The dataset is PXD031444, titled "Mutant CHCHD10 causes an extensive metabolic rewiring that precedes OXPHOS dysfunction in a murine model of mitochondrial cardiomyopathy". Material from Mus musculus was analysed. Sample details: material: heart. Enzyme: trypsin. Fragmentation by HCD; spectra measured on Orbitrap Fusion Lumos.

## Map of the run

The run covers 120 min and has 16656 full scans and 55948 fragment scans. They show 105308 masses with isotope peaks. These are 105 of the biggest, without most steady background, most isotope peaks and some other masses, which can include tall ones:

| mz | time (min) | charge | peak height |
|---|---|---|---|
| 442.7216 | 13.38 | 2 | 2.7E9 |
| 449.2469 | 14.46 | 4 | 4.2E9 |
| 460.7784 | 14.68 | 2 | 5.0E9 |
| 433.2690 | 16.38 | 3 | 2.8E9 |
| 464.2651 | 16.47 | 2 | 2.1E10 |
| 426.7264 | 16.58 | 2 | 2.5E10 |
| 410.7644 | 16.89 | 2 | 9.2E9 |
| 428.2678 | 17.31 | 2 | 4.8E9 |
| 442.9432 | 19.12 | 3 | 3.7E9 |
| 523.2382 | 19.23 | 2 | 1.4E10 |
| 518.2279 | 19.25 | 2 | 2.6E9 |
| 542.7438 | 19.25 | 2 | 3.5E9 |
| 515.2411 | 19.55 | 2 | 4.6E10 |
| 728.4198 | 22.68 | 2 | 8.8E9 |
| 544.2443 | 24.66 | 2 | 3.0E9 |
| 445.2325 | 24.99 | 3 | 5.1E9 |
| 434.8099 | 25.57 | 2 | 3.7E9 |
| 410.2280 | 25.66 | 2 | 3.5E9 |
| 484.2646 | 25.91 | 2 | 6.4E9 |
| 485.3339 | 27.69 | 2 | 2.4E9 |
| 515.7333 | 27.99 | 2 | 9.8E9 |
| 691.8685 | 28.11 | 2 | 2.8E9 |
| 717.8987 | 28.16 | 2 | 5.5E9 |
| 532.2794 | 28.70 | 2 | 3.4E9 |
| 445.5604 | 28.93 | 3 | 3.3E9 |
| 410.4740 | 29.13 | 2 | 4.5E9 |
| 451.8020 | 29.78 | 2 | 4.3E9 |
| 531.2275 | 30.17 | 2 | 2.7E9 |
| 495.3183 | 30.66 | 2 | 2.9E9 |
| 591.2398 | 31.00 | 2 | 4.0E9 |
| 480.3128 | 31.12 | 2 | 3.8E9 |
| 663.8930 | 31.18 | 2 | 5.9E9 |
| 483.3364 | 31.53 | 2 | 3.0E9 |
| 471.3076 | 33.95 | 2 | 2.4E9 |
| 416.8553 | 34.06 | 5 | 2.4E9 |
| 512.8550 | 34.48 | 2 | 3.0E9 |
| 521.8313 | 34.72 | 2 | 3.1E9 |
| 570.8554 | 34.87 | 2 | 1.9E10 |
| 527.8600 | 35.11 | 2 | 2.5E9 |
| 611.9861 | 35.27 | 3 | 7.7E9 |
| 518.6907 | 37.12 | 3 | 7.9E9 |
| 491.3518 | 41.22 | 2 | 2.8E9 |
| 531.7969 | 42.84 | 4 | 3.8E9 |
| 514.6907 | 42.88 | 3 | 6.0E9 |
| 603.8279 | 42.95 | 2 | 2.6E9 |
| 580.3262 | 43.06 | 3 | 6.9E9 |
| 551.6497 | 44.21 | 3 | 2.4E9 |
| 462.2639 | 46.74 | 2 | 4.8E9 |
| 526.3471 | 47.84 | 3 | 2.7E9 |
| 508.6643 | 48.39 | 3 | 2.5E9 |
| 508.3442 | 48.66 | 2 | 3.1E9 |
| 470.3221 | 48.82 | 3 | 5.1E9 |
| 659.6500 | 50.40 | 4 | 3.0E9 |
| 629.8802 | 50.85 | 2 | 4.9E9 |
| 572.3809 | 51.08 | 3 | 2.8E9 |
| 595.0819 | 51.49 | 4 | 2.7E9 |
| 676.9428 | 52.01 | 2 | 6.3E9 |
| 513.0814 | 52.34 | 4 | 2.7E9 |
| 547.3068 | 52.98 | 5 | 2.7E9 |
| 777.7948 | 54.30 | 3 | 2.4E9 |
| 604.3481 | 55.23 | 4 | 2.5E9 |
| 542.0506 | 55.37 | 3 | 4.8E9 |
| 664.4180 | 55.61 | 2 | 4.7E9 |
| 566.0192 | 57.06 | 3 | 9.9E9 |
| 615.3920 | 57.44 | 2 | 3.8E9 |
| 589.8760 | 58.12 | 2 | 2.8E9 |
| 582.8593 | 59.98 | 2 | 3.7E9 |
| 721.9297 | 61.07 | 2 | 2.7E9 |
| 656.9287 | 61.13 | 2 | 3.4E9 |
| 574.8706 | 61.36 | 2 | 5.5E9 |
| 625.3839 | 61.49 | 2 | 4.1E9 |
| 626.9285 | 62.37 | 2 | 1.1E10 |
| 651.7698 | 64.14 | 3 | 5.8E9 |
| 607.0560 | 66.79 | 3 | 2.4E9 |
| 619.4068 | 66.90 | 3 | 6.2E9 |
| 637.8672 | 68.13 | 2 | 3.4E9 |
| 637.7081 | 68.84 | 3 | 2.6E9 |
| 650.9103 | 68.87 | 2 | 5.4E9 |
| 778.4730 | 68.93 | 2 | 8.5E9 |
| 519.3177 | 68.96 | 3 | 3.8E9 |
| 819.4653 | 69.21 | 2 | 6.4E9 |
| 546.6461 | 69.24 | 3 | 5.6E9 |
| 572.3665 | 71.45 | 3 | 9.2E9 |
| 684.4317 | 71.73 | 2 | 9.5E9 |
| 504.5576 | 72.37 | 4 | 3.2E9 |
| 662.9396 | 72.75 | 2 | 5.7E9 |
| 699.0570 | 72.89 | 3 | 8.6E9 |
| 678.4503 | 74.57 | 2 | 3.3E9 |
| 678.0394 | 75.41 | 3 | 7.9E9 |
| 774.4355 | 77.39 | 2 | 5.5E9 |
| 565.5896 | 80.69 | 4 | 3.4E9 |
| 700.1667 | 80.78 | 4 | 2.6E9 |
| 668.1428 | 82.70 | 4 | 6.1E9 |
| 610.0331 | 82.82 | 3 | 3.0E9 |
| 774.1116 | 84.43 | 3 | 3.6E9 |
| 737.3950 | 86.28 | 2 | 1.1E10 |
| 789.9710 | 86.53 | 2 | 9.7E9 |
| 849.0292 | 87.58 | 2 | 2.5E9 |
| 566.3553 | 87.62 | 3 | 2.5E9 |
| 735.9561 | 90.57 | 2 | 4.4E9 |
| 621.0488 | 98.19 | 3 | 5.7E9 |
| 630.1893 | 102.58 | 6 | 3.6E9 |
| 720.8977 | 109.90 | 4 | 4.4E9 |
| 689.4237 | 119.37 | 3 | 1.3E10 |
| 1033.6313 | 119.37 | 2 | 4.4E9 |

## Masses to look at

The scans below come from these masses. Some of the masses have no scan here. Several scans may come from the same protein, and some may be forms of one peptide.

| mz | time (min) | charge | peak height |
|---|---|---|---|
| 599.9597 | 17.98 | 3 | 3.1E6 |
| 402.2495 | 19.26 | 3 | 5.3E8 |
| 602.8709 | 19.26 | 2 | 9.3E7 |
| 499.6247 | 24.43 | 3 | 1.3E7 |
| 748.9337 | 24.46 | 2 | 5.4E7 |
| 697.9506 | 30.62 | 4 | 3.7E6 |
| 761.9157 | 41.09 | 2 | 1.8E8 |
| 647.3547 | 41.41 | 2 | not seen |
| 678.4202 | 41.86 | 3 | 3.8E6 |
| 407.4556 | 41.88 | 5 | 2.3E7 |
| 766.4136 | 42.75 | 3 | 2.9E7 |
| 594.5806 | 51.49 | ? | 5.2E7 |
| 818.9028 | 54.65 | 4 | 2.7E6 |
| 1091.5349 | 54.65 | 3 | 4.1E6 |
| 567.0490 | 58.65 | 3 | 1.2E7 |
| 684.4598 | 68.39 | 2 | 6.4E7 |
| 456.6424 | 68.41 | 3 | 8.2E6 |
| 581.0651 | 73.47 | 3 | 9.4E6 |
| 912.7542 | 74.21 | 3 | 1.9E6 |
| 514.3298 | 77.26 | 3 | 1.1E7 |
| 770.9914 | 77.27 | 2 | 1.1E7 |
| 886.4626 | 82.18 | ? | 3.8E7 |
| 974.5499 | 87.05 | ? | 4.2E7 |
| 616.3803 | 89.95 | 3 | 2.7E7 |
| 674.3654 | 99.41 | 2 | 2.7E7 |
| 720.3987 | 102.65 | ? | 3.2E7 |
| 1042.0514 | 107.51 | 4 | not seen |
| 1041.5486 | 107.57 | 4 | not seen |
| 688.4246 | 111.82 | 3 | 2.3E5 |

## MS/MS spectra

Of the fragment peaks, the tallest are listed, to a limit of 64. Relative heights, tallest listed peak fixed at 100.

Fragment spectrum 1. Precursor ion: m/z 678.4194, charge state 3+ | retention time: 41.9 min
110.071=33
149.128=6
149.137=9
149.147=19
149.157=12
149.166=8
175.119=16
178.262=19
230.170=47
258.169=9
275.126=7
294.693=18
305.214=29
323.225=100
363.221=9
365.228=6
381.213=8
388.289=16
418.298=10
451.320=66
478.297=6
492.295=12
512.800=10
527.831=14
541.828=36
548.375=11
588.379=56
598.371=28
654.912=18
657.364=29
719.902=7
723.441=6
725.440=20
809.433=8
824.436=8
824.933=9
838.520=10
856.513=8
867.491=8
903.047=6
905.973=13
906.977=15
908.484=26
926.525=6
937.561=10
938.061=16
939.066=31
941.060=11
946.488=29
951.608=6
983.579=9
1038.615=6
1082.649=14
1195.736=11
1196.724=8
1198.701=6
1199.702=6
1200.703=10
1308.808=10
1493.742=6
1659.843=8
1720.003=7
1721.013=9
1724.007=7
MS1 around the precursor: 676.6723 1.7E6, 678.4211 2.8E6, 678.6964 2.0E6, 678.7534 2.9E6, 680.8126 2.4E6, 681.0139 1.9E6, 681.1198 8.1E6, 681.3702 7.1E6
Sequence: [TMTpro]-EIELHRLLHHK[TMTpro], 90%
From: Serine/threonine-protein kinase PLK2 (Plk2, P53351)
Fragment annotation:
- y1+, 451.320
- y2+, 588.379
- b6++, 541.828
- Imm-H, 110.071
- intact tag, 305.214
- b7++, 598.371
- y3+, 725.440
- y2++, 294.693
- b8++, 654.912
- b6+, 1082.649
- b8+, 1308.808
- y4+, 838.520
- y3++, 363.221
- y5+, 951.608
- b9++, 723.441
- b5+, 926.525

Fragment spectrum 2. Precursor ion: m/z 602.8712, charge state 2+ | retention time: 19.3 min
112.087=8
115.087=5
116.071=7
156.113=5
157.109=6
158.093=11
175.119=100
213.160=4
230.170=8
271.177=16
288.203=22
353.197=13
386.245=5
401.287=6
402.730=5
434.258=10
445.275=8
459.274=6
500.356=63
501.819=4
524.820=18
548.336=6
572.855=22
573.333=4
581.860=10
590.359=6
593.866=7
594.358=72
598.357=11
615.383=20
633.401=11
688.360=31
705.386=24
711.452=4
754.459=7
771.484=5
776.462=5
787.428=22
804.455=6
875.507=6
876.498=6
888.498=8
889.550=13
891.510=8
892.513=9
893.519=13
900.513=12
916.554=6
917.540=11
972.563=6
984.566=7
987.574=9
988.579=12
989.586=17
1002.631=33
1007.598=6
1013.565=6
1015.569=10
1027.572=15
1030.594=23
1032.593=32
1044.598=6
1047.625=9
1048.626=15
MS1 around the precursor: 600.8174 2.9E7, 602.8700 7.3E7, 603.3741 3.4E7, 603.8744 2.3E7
Sequence: [TMTpro]-ERDVILR, 99%
From: Cytochrome b-c1 complex subunit 1, mitochondrial (Uqcrc1, Q9CZ13)
Fragment annotation:
- y1+, 175.119
- precursor-NH3++, 594.358
- y4+, 500.356
- b3-NH3+, 688.360
- b3+, 705.386
- y2+, 288.203
- b4-NH3+, 787.428
- y5+, 615.383
- y2-NH3+, 271.177
- a5+, 889.550
- b5-NH3+, 900.513
- y1-NH3+, 158.093
- y5-NH3+, 598.357
- b5+, 917.540
- b1+, 434.258
- Imm-R-NH3, 112.087
- precursor-H2O++, 593.866
- y6-NH3+, 754.459
- b4+, 804.455
- b2+, 590.359
- y1-H2O+, 157.109
- b5++, 459.274
- y3+, 401.287
- y6+, 771.484
- y6++, 386.245
- a4+, 776.462
- b4++, 402.730
- internal-VI, 213.160
- b2-NH3+, 573.333

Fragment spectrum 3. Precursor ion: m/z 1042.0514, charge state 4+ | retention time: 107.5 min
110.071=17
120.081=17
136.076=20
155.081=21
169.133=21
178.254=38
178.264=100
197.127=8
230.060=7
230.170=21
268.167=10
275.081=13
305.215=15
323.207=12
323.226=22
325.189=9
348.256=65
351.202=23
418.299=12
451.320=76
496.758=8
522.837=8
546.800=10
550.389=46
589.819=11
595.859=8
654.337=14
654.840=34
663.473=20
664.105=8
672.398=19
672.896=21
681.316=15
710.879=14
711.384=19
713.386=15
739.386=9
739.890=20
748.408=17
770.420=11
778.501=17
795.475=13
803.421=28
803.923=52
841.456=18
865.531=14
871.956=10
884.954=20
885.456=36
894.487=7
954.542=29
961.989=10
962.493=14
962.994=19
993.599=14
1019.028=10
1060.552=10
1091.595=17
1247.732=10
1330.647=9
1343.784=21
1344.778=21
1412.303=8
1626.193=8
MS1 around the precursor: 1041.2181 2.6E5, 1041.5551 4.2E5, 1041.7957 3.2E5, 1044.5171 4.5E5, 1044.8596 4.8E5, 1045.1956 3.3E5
Sequence: [TMTpro]-GFFNALHSELGQYPGITFC[Carbamidomethyl]NVYPGPVQSDIVK[TMTpro] picked at isotope +2, 95%
From: Dehydrogenase/reductase SDR family member 7 (Dhrs7, Q9CXR1)
Fragment annotation:
- y1+, 451.320
- b12++ M+1, 803.923
- y2+, 550.389
- b13++ M+1, 885.456
- b9++ M+1, 654.840
- b6+, 954.542
- b12++, 803.421
- internal-PGPV, 351.202
- y10+ M+1, 1344.778
- y10+, 1343.784
- y10++ M+1, 672.896
- Imm-Y, 136.076
- b13++, 884.954
- y3+, 663.473
- b11++ M+1, 739.890
- b10++ M+1, 711.384
- b15++ M+2, 962.994
- y10++, 672.398
- b5+, 841.456
- y4+, 778.501
- b7+, 1091.595
- Imm-F, 120.081
- Imm-H, 110.071
- intact tag, 305.215
- b9++, 654.337
- y6+, 993.599
- b15++ M+1, 962.493
- y5+, 865.531
- b10++, 710.879
- b4+, 770.420
- b8++, 589.819
- b15++, 961.989
- b17-NH3++, 1060.552
- internal-PGI, 268.167
- b11++, 739.386
- internal-PVQ, 325.189

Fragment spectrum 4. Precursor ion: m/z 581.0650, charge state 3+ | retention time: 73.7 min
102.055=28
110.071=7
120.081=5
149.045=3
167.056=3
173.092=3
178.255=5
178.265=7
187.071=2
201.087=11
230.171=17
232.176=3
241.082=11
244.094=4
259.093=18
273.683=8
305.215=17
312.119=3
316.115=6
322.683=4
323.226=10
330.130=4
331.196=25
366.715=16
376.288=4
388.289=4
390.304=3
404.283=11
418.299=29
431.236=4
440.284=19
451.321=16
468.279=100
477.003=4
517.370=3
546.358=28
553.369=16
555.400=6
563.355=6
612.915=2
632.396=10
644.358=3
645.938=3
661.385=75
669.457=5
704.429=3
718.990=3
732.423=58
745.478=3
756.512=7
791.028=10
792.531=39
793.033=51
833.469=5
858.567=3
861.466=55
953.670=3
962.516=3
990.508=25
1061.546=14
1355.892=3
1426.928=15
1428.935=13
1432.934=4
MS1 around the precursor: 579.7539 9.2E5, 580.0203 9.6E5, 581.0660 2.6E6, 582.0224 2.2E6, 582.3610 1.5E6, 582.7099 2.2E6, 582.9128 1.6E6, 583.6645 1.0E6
Sequence: [TMTpro]-VLDILK[TMTpro]K[TMTpro], 90%
From: Ataxin-10 (Atxn10, P28658) (or a close relative)
Fragment annotation:
- intact tag, 305.215
- y1+, 451.321
- b1+, 404.283
- b3+, 632.396
- y4++, 555.400
- y6++, 669.457
- a1+, 376.288
- b6++, 645.938
- b2+, 517.370
- b5+, 858.567
- b4+, 745.478
- y5++, 612.915

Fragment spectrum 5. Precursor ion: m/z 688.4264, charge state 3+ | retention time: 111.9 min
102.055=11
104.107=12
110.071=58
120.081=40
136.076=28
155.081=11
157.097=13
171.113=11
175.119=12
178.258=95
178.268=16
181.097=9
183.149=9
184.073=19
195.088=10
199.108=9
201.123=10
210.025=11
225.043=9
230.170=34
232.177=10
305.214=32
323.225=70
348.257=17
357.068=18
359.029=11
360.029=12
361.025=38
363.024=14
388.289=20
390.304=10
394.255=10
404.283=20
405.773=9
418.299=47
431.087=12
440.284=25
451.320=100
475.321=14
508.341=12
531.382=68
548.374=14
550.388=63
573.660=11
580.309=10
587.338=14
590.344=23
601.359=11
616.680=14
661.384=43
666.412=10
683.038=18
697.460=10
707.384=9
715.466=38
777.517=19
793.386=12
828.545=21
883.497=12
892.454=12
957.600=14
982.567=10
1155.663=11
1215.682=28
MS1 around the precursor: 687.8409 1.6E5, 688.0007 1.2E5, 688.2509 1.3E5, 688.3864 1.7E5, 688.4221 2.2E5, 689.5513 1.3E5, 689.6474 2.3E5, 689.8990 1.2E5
Sequence: [TMTpro]-ILPSLEDTLNLVK[TMTpro], 99%
From: tRNA-dihydrouridine(20) synthase [NAD(P)+]-like (Dus2, Q9D7B1)
Fragment annotation:
- y1+, 451.320
- b2+, 531.382
- y2+, 550.388
- b1+, 418.299
- b4+, 715.466
- intact tag, 305.214
- internal-LNLV, 440.284
- b5+, 828.545
- y4+, 777.517
- b6+, 957.600
- Imm-E, 102.055
- b8-H2O+, 1155.663
- a1+, 390.304
- b4-H2O+, 697.460

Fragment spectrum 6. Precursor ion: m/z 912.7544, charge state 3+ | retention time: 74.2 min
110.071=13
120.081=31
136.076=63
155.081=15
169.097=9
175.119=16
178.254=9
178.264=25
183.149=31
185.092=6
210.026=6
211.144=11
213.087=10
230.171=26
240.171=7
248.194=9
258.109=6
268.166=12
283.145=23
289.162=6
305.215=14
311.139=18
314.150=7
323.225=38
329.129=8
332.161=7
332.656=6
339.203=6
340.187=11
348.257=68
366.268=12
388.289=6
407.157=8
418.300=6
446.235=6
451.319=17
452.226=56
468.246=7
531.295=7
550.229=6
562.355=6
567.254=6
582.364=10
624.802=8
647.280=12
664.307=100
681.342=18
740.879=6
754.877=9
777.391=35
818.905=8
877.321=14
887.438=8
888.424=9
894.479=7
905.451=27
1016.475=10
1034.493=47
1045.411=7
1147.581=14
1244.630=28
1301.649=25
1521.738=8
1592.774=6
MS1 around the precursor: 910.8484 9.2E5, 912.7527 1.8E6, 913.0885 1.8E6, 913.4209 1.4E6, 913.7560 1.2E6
Sequence: YFYDQC[Carbamidomethyl]PAVAGYGPIEQLPDYNR, 99%
From: Cytochrome b-c1 complex subunit 1, mitochondrial (Uqcrc1, Q9CZ13)
Fragment annotation:
- y5+, 664.307
- Imm-Y, 136.076
- y3+, 452.226
- y8+, 1034.493
- y6+, 777.391
- Imm-F, 120.081
- internal-PI-CO, 183.149
- y10+, 1244.630
- y7+, 905.451
- y11+, 1301.649
- a2+, 283.145
- b2+, 311.139
- y1+, 175.119
- internal-GP, 155.081
- b6+, 877.321
- y9+, 1147.581
- internal-PAV, 268.166
- y5-NH3+, 647.280
- internal-PI, 211.144
- internal-PIE, 340.187
- y8-H2O+, 1016.475
- internal-PD, 213.087
- y7-NH3+, 888.424
- internal-PA, 169.097
- y13+, 1521.738
- internal-YDQ, 407.157
- y7-H2O+, 887.438
- internal-C[Carbamidomethyl]PA, 329.129
- b8+, 1045.411
- internal-PIEQ, 468.246
- y5++, 332.656
- y14+, 1592.774
- y4+, 567.254
- internal-EQ, 258.109
- y4-NH3+, 550.229
- internal-PD-CO, 185.092
- y2+, 289.162
- internal-QLP, 339.203

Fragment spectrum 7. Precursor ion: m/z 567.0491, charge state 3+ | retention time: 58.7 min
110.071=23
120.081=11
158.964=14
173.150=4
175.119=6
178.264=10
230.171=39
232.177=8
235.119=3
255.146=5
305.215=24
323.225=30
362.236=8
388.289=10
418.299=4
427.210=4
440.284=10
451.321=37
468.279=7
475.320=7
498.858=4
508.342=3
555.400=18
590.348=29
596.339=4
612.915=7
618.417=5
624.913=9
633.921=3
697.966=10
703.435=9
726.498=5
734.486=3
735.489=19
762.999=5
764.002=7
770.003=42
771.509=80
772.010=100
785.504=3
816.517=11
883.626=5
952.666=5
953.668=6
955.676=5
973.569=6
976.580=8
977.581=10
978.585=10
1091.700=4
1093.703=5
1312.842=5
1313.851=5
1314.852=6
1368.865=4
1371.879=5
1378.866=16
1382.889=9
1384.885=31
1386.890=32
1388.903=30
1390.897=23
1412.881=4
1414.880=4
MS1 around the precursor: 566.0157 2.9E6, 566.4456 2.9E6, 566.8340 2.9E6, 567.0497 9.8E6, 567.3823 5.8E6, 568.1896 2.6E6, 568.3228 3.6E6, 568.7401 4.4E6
Sequence: [TMTpro]-GIDLLK[TMTpro]K[TMTpro], 98%
From: Matrin-3 (Matr3, Q8K310) (or a close relative)
Fragment annotation:
- y1+, 451.321
- b3+, 590.348
- intact tag, 305.215
- y4++, 555.400
- b5+, 816.517
- b4+, 703.435
- b6++, 624.913
- b1+, 362.236
- y5++, 612.915
- b2+, 475.320
- y2+, 883.626
- y3++, 498.858

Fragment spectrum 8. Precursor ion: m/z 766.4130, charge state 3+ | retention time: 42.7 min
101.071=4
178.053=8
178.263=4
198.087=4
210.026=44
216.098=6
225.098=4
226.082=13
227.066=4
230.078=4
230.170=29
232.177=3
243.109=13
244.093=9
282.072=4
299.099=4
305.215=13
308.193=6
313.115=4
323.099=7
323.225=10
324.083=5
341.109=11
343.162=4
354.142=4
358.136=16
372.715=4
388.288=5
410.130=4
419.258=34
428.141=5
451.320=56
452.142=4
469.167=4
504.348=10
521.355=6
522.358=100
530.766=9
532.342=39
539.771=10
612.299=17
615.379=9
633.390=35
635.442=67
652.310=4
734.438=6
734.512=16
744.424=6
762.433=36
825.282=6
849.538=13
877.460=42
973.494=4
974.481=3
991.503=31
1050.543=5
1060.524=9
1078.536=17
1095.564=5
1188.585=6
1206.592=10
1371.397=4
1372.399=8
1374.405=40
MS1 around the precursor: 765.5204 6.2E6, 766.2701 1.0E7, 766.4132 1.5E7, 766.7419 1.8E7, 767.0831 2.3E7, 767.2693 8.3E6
Sequence: [TMTpro]-NLTEDNSQNQDVIAK[TMTpro], 99%
From: Ataxin-10 (Atxn10, P28658)
Fragment annotation:
- y2+, 522.358
- y3+, 635.442
- y1+, 451.320
- b5+, 877.460
- b2+, 532.342
- b4+, 762.433
- b3+, 633.390
- b1+, 419.258
- b6+, 991.503
- b7+, 1078.536
- y4+, 734.512
- internal-NQD, 358.136
- intact tag, 305.215
- y5+, 849.538
- internal-QN, 243.109
- b8+, 1206.592
- a2+, 504.348
- b7-H2O+, 1060.524
- b3-H2O+, 615.379
- internal-QD, 244.093
- internal-SQ, 216.098
- b4-H2O+, 744.424
- a4+, 734.438
- b8-H2O+, 1188.585
- a7+, 1050.543
- Imm-Q, 101.071
- internal-DN, 230.078
- internal-SQ-H2O, 198.087
- internal-QDV, 343.162
- b6-H2O+, 973.494
- b6-NH3+, 974.481

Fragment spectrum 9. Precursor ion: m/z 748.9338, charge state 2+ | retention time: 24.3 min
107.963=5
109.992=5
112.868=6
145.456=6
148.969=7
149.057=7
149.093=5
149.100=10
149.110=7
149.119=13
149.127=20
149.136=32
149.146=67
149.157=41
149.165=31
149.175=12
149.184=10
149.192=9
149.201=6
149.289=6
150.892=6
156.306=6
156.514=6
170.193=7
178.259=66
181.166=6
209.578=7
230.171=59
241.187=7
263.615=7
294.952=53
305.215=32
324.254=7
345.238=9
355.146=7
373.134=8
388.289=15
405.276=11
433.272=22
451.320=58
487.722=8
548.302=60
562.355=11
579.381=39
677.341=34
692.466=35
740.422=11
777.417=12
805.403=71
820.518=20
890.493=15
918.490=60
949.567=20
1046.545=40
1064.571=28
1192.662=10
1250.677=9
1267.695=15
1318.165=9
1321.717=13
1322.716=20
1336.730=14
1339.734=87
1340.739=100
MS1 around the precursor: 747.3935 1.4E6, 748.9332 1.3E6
Sequence: [TMTpro]-QDEQLQK[TMTpro], 99%
From: Clathrin light chain A (Clta, O08585)
Fragment annotation:
- b4+, 805.403
- b2+, 548.302
- b5+, 918.490
- y1+, 451.320
- b6+, 1046.545
- y2+, 579.381
- y3+, 692.466
- b3+, 677.341
- intact tag, 305.215
- b1+, 433.272
- y4+, 820.518
- y5+, 949.567
- a5+, 890.493
- a1+, 405.276
- precursor-NH3++, 740.422
- y2-NH3+, 562.355
- internal-DEQ, 373.134

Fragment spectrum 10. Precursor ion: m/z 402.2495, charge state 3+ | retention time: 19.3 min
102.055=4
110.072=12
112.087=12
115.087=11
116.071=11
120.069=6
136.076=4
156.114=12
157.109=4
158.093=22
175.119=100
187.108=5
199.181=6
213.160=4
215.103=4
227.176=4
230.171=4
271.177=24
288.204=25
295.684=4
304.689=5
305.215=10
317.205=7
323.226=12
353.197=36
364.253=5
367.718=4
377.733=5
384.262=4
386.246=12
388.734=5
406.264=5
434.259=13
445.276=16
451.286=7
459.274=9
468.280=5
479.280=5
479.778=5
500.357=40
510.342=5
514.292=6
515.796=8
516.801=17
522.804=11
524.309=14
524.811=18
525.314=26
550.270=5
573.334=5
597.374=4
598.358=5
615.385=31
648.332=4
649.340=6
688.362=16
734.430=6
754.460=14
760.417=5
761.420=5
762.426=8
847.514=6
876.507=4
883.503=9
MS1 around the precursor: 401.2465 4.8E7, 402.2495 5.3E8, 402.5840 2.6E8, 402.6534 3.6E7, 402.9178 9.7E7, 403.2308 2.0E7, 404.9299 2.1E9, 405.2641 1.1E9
Same neutral mass as scan 2, at another charge and at about the same time. Shared peaks include that scan's b1+, b5++, y1+, y2+, y4+, y5+ and y6++.
Sequence: [TMTpro]-ERDVILR, 95%
From: Cytochrome b-c1 complex subunit 1, mitochondrial (Uqcrc1, Q9CZ13)
Fragment annotation:
- y1+, 175.119
- y4+, 500.357
- b3++, 353.197
- y5+, 615.385
- y2+, 288.204
- y2-NH3+, 271.177
- y1-NH3+, 158.093
- b3-NH3+, 688.362
- y6-NH3+, 754.460
- b1+, 434.259
- Imm-R-NH3, 112.087
- y6++, 386.246
- intact tag, 305.215
- b5++, 459.274
- internal-IL-CO, 199.181
- internal-DV-CO, 187.108
- a1+, 406.264
- y5-NH3+, 598.358
- y6-NH3++, 377.733
- b2-NH3+, 573.334
- internal-DV, 215.103
- y3-NH3+, 384.262
- Imm-E, 102.055
- y1-H2O+, 157.109
- internal-IL, 227.176
- internal-VI, 213.160
- y5-H2O+, 597.374
- b2++, 295.684

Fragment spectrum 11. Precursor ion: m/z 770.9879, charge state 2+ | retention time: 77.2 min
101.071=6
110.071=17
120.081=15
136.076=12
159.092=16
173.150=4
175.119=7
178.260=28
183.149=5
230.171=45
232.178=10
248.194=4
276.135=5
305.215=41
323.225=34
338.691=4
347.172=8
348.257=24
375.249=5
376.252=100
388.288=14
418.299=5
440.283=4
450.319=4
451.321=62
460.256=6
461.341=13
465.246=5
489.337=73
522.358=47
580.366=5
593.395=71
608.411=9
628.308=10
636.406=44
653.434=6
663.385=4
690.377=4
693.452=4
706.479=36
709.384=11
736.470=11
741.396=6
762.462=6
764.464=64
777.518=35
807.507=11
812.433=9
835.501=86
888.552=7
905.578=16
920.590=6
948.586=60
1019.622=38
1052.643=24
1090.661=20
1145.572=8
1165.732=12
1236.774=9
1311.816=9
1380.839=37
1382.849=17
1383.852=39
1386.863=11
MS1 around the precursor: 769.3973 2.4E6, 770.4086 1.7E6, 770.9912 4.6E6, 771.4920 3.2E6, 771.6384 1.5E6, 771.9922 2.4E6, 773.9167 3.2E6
Sequence: [TMTpro]-AIFQAIAAK[TMTpro], 99%
From: 6-phosphogluconate dehydrogenase, decarboxylating (Pgd, Q9DCD0)
Fragment annotation:
- b1+, 376.252
- b5+, 835.501
- b2+, 489.337
- y3+, 593.395
- b4+, 764.464
- y1+, 451.321
- b6+, 948.586
- y2+, 522.358
- b3+, 636.406
- intact tag, 305.215
- b7+, 1019.622
- y4+, 706.479
- y5+, 777.518
- y7+, 1052.643
- a1+, 348.257
- b8+, 1090.661
- y6+, 905.578
- Imm-F, 120.081
- a2+, 461.341
- y8+, 1165.732
- a4+, 736.470
- a5+, 807.507
- a3+, 608.411
- internal-FQA, 347.172
- y6-NH3+, 888.552
- a6+, 920.590
- internal-IFQA, 460.256
- Imm-Q, 101.071
- internal-FQ, 276.135

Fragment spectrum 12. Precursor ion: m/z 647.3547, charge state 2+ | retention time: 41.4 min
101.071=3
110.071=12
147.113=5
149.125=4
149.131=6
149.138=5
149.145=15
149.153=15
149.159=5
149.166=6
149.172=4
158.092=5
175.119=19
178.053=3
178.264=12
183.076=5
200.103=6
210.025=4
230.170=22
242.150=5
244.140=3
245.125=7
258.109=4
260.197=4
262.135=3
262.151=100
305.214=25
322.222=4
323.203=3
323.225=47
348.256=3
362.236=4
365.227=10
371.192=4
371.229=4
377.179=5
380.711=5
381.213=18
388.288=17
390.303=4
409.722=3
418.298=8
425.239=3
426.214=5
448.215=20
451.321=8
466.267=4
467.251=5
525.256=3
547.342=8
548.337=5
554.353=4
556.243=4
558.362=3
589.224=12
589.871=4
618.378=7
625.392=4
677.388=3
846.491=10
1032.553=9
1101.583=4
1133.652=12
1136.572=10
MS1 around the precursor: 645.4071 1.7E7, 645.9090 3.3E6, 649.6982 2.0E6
Sequence: [TMTpro]-LEALDAN[Deamidated]SR, 99%
From: Clathrin light chain A (Clta, O08585)
Fragment annotation:
- y2+, 262.151
- intact tag, 305.214
- y4+, 448.215
- y1+, 175.119
- b5+, 846.491
- b7+, 1032.553
- b2+, 547.342
- b1+, 418.298
- y2-NH3+, 245.125
- b3+, 618.378
- y3+, 377.179
- y1-NH3+, 158.092
- internal-ALDA, 371.192
- a1+, 390.303
- b8-H2O+, 1101.583
- y2-H2O+, 244.140

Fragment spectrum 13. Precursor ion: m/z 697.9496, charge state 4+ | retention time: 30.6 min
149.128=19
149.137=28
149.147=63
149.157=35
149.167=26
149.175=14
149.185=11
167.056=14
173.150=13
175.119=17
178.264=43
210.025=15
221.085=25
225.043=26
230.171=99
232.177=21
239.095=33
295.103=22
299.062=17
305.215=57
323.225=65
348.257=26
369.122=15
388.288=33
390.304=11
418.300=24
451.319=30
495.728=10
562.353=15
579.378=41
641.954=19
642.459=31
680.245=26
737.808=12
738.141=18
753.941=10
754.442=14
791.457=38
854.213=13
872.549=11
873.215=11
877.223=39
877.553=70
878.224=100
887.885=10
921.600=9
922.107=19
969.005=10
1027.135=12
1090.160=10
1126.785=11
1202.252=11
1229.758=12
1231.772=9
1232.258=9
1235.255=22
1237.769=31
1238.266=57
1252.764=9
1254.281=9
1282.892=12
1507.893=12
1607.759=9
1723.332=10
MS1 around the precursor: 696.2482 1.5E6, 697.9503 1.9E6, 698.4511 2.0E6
Sequence: [TMTpro]-IK[TMTpro]K[TMTpro]PEGK[TMTpro]PDQK[TMTpro], 80%
From: Matrin-3 (Matr3, Q8K310), if the peptide is right
Fragment annotation:
- intact tag, 305.215
- y2+, 579.378
- y4+, 791.457
- y1+, 451.319
- b1+, 418.300
- b3++, 641.954
- y2-NH3+, 562.353
- y8++ M+1, 754.442
- b3+, 1282.892
- a1+, 390.304
- y8++, 753.941

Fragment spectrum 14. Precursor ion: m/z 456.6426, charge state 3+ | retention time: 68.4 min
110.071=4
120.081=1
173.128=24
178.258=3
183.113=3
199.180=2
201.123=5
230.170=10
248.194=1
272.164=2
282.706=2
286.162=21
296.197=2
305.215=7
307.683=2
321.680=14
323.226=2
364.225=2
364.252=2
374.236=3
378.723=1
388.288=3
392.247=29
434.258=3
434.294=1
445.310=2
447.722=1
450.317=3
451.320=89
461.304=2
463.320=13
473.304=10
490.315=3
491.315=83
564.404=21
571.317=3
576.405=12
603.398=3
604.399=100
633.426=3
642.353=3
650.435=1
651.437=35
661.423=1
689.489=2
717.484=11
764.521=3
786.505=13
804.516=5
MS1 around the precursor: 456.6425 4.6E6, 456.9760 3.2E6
Sequence: [TMTpro]-SVLISLK[TMTpro], 90%
From: Clathrin light chain A (Clta, O08585) (or a close relative)
Fragment annotation:
- b3+, 604.399
- y1+, 451.320
- b2+, 491.315
- y3+, 651.437
- b1+, 392.247
- internal-IS-CO, 173.128
- y2+, 564.404
- b5-H2O+, 786.505
- a2+, 463.320
- a3+, 576.405
- b4+, 717.484
- b2-H2O+, 473.304
- intact tag, 305.215
- internal-IS, 201.123
- b5+, 804.516
- y4+, 764.521
- y3-H2O+, 633.426
- internal-IS-H2O, 183.113
- a4+, 689.489
- a1+, 364.252
- y2++, 282.706
- y1-NH3+, 434.294

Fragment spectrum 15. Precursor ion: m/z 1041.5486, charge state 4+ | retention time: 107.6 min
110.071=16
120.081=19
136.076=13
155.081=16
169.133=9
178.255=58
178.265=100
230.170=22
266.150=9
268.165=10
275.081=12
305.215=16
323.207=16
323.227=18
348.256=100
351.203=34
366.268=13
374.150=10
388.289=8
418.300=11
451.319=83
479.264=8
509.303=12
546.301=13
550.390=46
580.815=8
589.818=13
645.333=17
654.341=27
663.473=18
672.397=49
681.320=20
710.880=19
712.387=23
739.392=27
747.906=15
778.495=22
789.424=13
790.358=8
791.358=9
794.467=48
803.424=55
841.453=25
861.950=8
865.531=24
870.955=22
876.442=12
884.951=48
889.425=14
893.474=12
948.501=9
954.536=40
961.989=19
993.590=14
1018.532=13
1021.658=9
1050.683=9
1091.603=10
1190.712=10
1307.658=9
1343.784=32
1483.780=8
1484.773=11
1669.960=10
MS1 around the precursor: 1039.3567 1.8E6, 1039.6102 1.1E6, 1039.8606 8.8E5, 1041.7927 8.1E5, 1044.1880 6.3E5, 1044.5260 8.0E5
Sequence: [TMTpro]-GFFNALHSELGQYPGITFC[Carbamidomethyl]NVYPGPVQSDIVK[TMTpro], 99%
From: Dehydrogenase/reductase SDR family member 7 (Dhrs7, Q9CXR1)
Fragment annotation:
- y1+, 451.319
- b12++, 803.424
- y10++, 672.397
- b13++, 884.951
- y2+, 550.390
- b6+, 954.536
- internal-PGPV, 351.203
- y10+, 1343.784
- b9++, 654.341
- b11++, 739.392
- b5+, 841.453
- y5+, 865.531
- y4+, 778.495
- b10++, 710.880
- Imm-F, 120.081
- b15++, 961.989
- y3+, 663.473
- b9-H2O++, 645.333
- Imm-H, 110.071
- internal-PG, 155.081
- intact tag, 305.215
- y6+, 993.590
- b7++, 546.301
- Imm-Y, 136.076
- b8++, 589.818
- b16++, 1018.532
- internal-C[Carbamidomethyl]N, 275.081
- b2+, 509.303
- b13-NH3++, 876.442
- b7+, 1091.603
- internal-PGI, 268.165
- internal-C[Carbamidomethyl]NV, 374.150
- b9+, 1307.658
- internal-PGPVQ, 479.264
- b8-H2O++, 580.815

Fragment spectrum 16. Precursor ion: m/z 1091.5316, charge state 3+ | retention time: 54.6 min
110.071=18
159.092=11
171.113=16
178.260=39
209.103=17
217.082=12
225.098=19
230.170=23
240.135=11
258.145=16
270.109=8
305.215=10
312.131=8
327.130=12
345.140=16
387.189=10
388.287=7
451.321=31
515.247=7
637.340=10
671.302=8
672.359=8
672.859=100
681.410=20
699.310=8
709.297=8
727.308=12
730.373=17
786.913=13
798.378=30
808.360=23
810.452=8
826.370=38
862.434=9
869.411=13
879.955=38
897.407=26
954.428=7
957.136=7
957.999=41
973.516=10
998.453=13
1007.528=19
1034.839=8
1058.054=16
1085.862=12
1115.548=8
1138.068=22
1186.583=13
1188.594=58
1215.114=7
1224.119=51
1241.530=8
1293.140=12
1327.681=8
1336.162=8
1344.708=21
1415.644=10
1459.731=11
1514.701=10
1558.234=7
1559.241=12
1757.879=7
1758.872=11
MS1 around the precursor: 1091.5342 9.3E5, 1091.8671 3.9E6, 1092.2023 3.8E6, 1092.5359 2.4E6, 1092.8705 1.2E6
Sequence: VASEQSSHATC[Carbamidomethyl]TVGVWIDAGSRYETEK[TMTpro], 99%
From: Cytochrome b-c1 complex subunit 1, mitochondrial (Uqcrc1, Q9CZ13)
Fragment annotation:
- y9++, 672.859
- y18++, 1188.594
- y19++, 1224.119
- y14++, 957.999
- y12++, 879.955
- b8+, 826.370
- y1+, 451.321
- a8+, 798.378
- b9+, 897.407
- b8-H2O+, 808.360
- y17++, 1138.068
- y9+, 1344.708
- y3+, 681.410
- internal-SH, 225.098
- y15++, 1007.528
- Imm-H, 110.071
- y10++, 730.373
- internal-HA, 209.103
- internal-SEQ, 345.140
- b2+, 171.113
- y16++, 1058.054
- b3+, 258.145
- b10+, 998.453
- y11++, 786.913
- a9+, 869.411
- internal-SE, 217.082
- precursor-NH3+++, 1085.862
- internal-SEQ-H2O, 327.130
- b3-H2O+, 240.135
- Imm-W, 159.092
- y10+, 1459.731
- y5+, 973.516
- b4+, 387.189
- b15+, 1514.701
- intact tag, 305.215
- y8++, 637.340
- b7-H2O+, 671.302
- y9-NH3+, 1327.681
- b14-H2O++, 699.310
- b12-H2O+, 1241.530
- y4+, 810.452
- y21++, 1336.162
- internal-SSH, 312.131
- b5+, 515.247
- y19-H2O++, 1215.114

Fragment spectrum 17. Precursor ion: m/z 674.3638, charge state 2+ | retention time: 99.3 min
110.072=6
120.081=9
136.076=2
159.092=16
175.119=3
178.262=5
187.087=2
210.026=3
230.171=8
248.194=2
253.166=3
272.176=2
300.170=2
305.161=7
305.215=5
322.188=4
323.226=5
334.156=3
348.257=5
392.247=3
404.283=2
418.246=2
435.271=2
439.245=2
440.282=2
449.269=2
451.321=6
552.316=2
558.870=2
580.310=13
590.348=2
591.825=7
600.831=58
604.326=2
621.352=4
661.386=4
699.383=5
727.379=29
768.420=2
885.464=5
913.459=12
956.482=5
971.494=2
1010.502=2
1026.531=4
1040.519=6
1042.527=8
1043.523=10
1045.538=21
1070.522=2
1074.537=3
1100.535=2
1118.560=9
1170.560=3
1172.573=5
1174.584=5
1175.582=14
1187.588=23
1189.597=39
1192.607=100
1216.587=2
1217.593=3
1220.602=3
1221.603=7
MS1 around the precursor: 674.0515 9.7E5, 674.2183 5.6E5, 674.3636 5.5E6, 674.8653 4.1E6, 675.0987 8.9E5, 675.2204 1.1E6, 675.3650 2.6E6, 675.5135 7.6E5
Sequence: [TMTpro]-SGMFWLRF, 99%
From: Cytochrome b-c1 complex subunit 1, mitochondrial (Uqcrc1, Q9CZ13)
Fragment annotation:
- b4+, 727.379
- Imm-W, 159.092
- b3+, 580.310
- b5+, 913.459
- Imm-F, 120.081
- y2-NH3+, 305.161
- b7++, 591.825
- intact tag, 305.215
- a5+, 885.464
- a4+, 699.383
- y7+, 956.482
- y2+, 322.188
- y4+, 621.352
- b1+, 392.247
- y3-NH3+, 418.246
- y5+, 768.420
- a3+, 552.316
- b2+, 449.269
- y3+, 435.271
- y4-NH3+, 604.326

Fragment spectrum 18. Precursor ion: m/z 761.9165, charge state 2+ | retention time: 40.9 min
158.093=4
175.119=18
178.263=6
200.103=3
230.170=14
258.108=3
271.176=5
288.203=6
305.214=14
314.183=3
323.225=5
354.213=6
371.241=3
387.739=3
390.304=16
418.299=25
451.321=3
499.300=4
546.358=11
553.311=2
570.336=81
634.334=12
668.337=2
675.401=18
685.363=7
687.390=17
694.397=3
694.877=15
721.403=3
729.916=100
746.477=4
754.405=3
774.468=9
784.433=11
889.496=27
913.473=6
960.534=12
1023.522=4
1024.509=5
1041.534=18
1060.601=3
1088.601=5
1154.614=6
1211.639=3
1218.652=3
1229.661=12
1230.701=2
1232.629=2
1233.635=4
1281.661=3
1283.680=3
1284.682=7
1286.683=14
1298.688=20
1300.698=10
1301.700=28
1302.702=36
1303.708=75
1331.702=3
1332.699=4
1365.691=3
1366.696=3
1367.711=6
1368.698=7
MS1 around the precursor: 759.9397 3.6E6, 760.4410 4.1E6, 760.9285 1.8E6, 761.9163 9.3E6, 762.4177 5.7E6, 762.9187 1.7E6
Sequence: [TMTpro]-IQEVDAQM[Oxidation]LR, 99%
From: Cytochrome b-c1 complex subunit 1, mitochondrial (Uqcrc1, Q9CZ13)
Fragment annotation:
- precursor-CH4SO++, 729.916
- y5-CH4SO+, 570.336
- b5+, 889.496
- b1+, 418.299
- b3+, 675.401
- y9-CH4SO+, 1041.534
- y1+, 175.119
- a1+, 390.304
- intact tag, 305.214
- y5+, 634.334
- b6+, 960.534
- y7-CH4SO+, 784.433
- b2+, 546.358
- b4+, 774.468
- y6-CH4SO+, 685.363
- y2+, 288.203
- y8-CH4SO+, 913.473
- y2-NH3+, 271.176
- b7+, 1088.601
- y1-NH3+, 158.093
- y4-CH4SO+, 499.300
- a4+, 746.477
- a7+, 1060.601
- y3-CH4SO+, 371.241

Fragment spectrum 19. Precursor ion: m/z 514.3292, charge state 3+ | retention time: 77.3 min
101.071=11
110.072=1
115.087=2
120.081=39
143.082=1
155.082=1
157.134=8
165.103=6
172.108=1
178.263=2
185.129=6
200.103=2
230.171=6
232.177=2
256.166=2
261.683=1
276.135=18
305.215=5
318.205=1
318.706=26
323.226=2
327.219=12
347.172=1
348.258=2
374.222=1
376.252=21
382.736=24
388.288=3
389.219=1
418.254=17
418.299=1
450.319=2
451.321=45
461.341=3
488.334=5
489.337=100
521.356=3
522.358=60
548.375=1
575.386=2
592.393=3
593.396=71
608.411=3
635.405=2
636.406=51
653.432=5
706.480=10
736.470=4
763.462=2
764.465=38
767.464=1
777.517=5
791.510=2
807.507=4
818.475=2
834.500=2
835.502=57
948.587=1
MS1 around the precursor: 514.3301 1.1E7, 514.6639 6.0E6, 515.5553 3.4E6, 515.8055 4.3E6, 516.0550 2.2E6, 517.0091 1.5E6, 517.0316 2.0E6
The same neutral mass as scan 11, at another charge and at about the same time. Shared peaks include that scan's b4+, b5+, b6+, y1+, y2+, y3+, y4+ and y5+.
Sequence: [TMTpro]-AIFQAIAAK[TMTpro], 99%
From: 6-phosphogluconate dehydrogenase, decarboxylating (Pgd, Q9DCD0)
Fragment annotation:
- b2+, 489.337
- y3+, 593.396
- y2+, 522.358
- b5+, 835.502
- b3+, 636.406
- y1+, 451.321
- Imm-F, 120.081
- b4+, 764.465
- b1+, 376.252
- internal-FQ, 276.135
- Imm-Q, 101.071
- y4+, 706.480
- internal-AI-CO, 157.134
- internal-AI, 185.129
- y5+, 777.517
- intact tag, 305.215
- a4+, 736.470
- a5+, 807.507
- a2+, 461.341
- a3+, 608.411
- b5-NH3+, 818.475
- a1+, 348.258
- internal-QA, 200.103
- internal-AA-CO, 115.087
- y3-H2O+, 575.386
- internal-AIA, 256.166
- internal-AA, 143.082
- internal-IFQ, 389.219
- y2++, 261.683
- internal-QA-CO, 172.108
- internal-FQA, 347.172
- b6+, 948.587

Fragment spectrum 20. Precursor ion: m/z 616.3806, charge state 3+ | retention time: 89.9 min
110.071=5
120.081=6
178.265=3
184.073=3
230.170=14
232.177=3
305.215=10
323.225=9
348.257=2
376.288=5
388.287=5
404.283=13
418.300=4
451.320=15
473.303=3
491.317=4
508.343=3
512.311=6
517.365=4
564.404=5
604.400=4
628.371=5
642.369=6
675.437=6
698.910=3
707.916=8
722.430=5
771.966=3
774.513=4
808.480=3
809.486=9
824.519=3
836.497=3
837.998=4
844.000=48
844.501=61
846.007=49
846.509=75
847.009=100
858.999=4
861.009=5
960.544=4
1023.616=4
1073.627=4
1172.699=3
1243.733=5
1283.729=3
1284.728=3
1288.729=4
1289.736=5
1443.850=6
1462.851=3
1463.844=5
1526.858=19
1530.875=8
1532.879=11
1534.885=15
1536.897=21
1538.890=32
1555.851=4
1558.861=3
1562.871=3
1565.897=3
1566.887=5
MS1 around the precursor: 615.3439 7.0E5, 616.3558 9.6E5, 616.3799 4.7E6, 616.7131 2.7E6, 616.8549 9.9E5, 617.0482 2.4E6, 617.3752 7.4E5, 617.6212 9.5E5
Sequence: [TMTpro]-VSLQH[Oxidation]LDLGLK[TMTpro], 35%
From: Dynein axonemal heavy chain 11 (Dnah11, E9Q7N9), if the peptide is right
Fragment annotation:
- y1+, 451.320
- b1+, 404.283
- intact tag, 305.215
- b9++, 642.369
- y10+, 1443.850
- y10++, 722.430
- a1+, 376.288
- Imm-H, 110.071
- y2+, 564.404
- y8+, 1243.733
- b2+, 491.317
- b3+, 604.400
- b10++, 698.910
- b9+ M+1, 1284.728
- b9+, 1283.729
- b2-H2O+, 473.303

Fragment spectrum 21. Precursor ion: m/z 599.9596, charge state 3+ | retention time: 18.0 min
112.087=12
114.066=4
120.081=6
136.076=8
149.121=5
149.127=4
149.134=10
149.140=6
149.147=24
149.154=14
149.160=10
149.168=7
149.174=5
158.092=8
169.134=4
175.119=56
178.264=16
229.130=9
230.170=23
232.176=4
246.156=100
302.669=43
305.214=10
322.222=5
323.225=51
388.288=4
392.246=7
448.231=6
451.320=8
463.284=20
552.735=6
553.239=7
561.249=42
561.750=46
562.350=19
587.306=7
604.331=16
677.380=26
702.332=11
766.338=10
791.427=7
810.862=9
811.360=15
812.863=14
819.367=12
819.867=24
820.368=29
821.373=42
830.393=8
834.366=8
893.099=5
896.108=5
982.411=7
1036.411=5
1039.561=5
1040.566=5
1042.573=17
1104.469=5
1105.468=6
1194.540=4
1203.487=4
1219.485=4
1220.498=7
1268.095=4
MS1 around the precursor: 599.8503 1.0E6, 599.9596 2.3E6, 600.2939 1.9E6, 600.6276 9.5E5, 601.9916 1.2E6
Sequence: [TMTpro]-SAVDNC[Carbamidomethyl]QDSWRR, 99%
From: 6-phosphogluconate dehydrogenase, decarboxylating (Pgd, Q9DCD0)
Fragment annotation:
- y1+, 175.119
- y8++ M+1, 561.750
- y4++, 302.669
- y8++, 561.249
- b4+, 677.380
- b2+, 463.284
- b3+, 562.350
- y4+, 604.331
- Imm-R-NH3, 112.087
- y5-NH3+, 702.332
- intact tag, 305.214
- y1-NH3+, 158.092
- y6-NH3+, 830.393
- y4-NH3+, 587.306
- y8-NH3++ M+1, 553.239
- b1+, 392.246
- b5+, 791.427
- y8-NH3++, 552.735
- y8-NH3+ M+1, 1105.468
- y8-NH3+, 1104.469
- b8+, 1194.540
- y9-NH3+, 1219.485

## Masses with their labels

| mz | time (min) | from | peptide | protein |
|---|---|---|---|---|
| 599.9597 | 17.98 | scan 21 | [TMTpro]-SAVDNC[Carbamidomethyl]QDSWRR | Pgd |
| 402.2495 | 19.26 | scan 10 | [TMTpro]-ERDVILR | Uqcrc1 |
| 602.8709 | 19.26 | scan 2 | [TMTpro]-ERDVILR | Uqcrc1 |
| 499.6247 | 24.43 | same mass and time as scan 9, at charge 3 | [TMTpro]-QDEQLQK[TMTpro] | Clta |
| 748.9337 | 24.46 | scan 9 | [TMTpro]-QDEQLQK[TMTpro] | Clta |
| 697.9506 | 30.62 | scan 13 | [TMTpro]-IK[TMTpro]K[TMTpro]PEGK[TMTpro]PDQK[TMTpro] (uncertain) | Matr3, if the peptide is right |
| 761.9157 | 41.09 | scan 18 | [TMTpro]-IQEVDAQM[Oxidation]LR | Uqcrc1 |
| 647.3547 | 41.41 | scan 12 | [TMTpro]-LEALDAN[Deamidated]SR | Clta |
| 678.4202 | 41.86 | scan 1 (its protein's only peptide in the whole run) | [TMTpro]-EIELHRLLHHK[TMTpro] | Plk2 (rests on one peptide) |
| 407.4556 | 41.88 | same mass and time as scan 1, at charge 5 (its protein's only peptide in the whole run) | [TMTpro]-EIELHRLLHHK[TMTpro] | Plk2 (rests on one peptide) |
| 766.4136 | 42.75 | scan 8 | [TMTpro]-NLTEDNSQNQDVIAK[TMTpro] | Atxn10 |
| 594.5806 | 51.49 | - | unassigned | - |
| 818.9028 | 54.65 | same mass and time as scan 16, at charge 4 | VASEQSSHATC[Carbamidomethyl]TVGVWIDAGSRYETEK[TMTpro] | Uqcrc1 |
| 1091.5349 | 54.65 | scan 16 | VASEQSSHATC[Carbamidomethyl]TVGVWIDAGSRYETEK[TMTpro] | Uqcrc1 |
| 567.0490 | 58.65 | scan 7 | [TMTpro]-GIDLLK[TMTpro]K[TMTpro] | Matr3 (or a close relative) |
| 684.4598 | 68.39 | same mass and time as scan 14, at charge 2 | [TMTpro]-SVLISLK[TMTpro] | Clta (or a close relative) |
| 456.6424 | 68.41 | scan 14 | [TMTpro]-SVLISLK[TMTpro] | Clta (or a close relative) |
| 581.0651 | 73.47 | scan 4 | [TMTpro]-VLDILK[TMTpro]K[TMTpro] | Atxn10 (or a close relative) |
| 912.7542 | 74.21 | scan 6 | YFYDQC[Carbamidomethyl]PAVAGYGPIEQLPDYNR | Uqcrc1 |
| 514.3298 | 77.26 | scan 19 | [TMTpro]-AIFQAIAAK[TMTpro] | Pgd |
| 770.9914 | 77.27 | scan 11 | [TMTpro]-AIFQAIAAK[TMTpro] | Pgd |
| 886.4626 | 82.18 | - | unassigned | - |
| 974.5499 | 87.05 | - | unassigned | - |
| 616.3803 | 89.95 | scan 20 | [TMTpro]-VSLQH[Oxidation]LDLGLK[TMTpro] (only a guess) | Dnah11, if the peptide is right |
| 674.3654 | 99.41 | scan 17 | [TMTpro]-SGMFWLRF | Uqcrc1 |
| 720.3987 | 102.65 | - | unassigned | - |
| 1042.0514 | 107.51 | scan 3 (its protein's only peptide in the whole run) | [TMTpro]-GFFNALHSELGQYPGITFC[Carbamidomethyl]NVYPGPVQSDIVK[TMTpro] picked at isotope +2 | Dhrs7 (rests on one peptide) |
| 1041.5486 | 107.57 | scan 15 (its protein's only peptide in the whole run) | [TMTpro]-GFFNALHSELGQYPGITFC[Carbamidomethyl]NVYPGPVQSDIVK[TMTpro] | Dhrs7 (rests on one peptide) |
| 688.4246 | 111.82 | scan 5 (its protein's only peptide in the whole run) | [TMTpro]-ILPSLEDTLNLVK[TMTpro] | Dus2 (rests on one peptide) |

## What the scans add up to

- Scans 2, 6, 10, 16, 17 and 18: 5 peptides of Cytochrome b-c1 complex subunit 1, mitochondrial (Uqcrc1, Q9CZ13). These scans cover residues 59-85, 164-170, 433-442, 448-470 and 473-480 of its 480 residues.
- Scans 4 and 8: 2 peptides of Ataxin-10 (Atxn10, P28658). These scans cover residues 50-56 and 424-438 of its 475 residues. 1 of the peptides could also come from a close relative.
- Scans 9, 12 and 14: 3 peptides of Clathrin light chain A (Clta, O08585). These scans cover residues 120-128, 149-155 and 223-229 of its 235 residues. 1 of the peptides could also come from a close relative.
- Scans 11, 19 and 21: 2 peptides of 6-phosphogluconate dehydrogenase, decarboxylating (Pgd, Q9DCD0). These scans cover residues 155-163 and 397-408 of its 483 residues.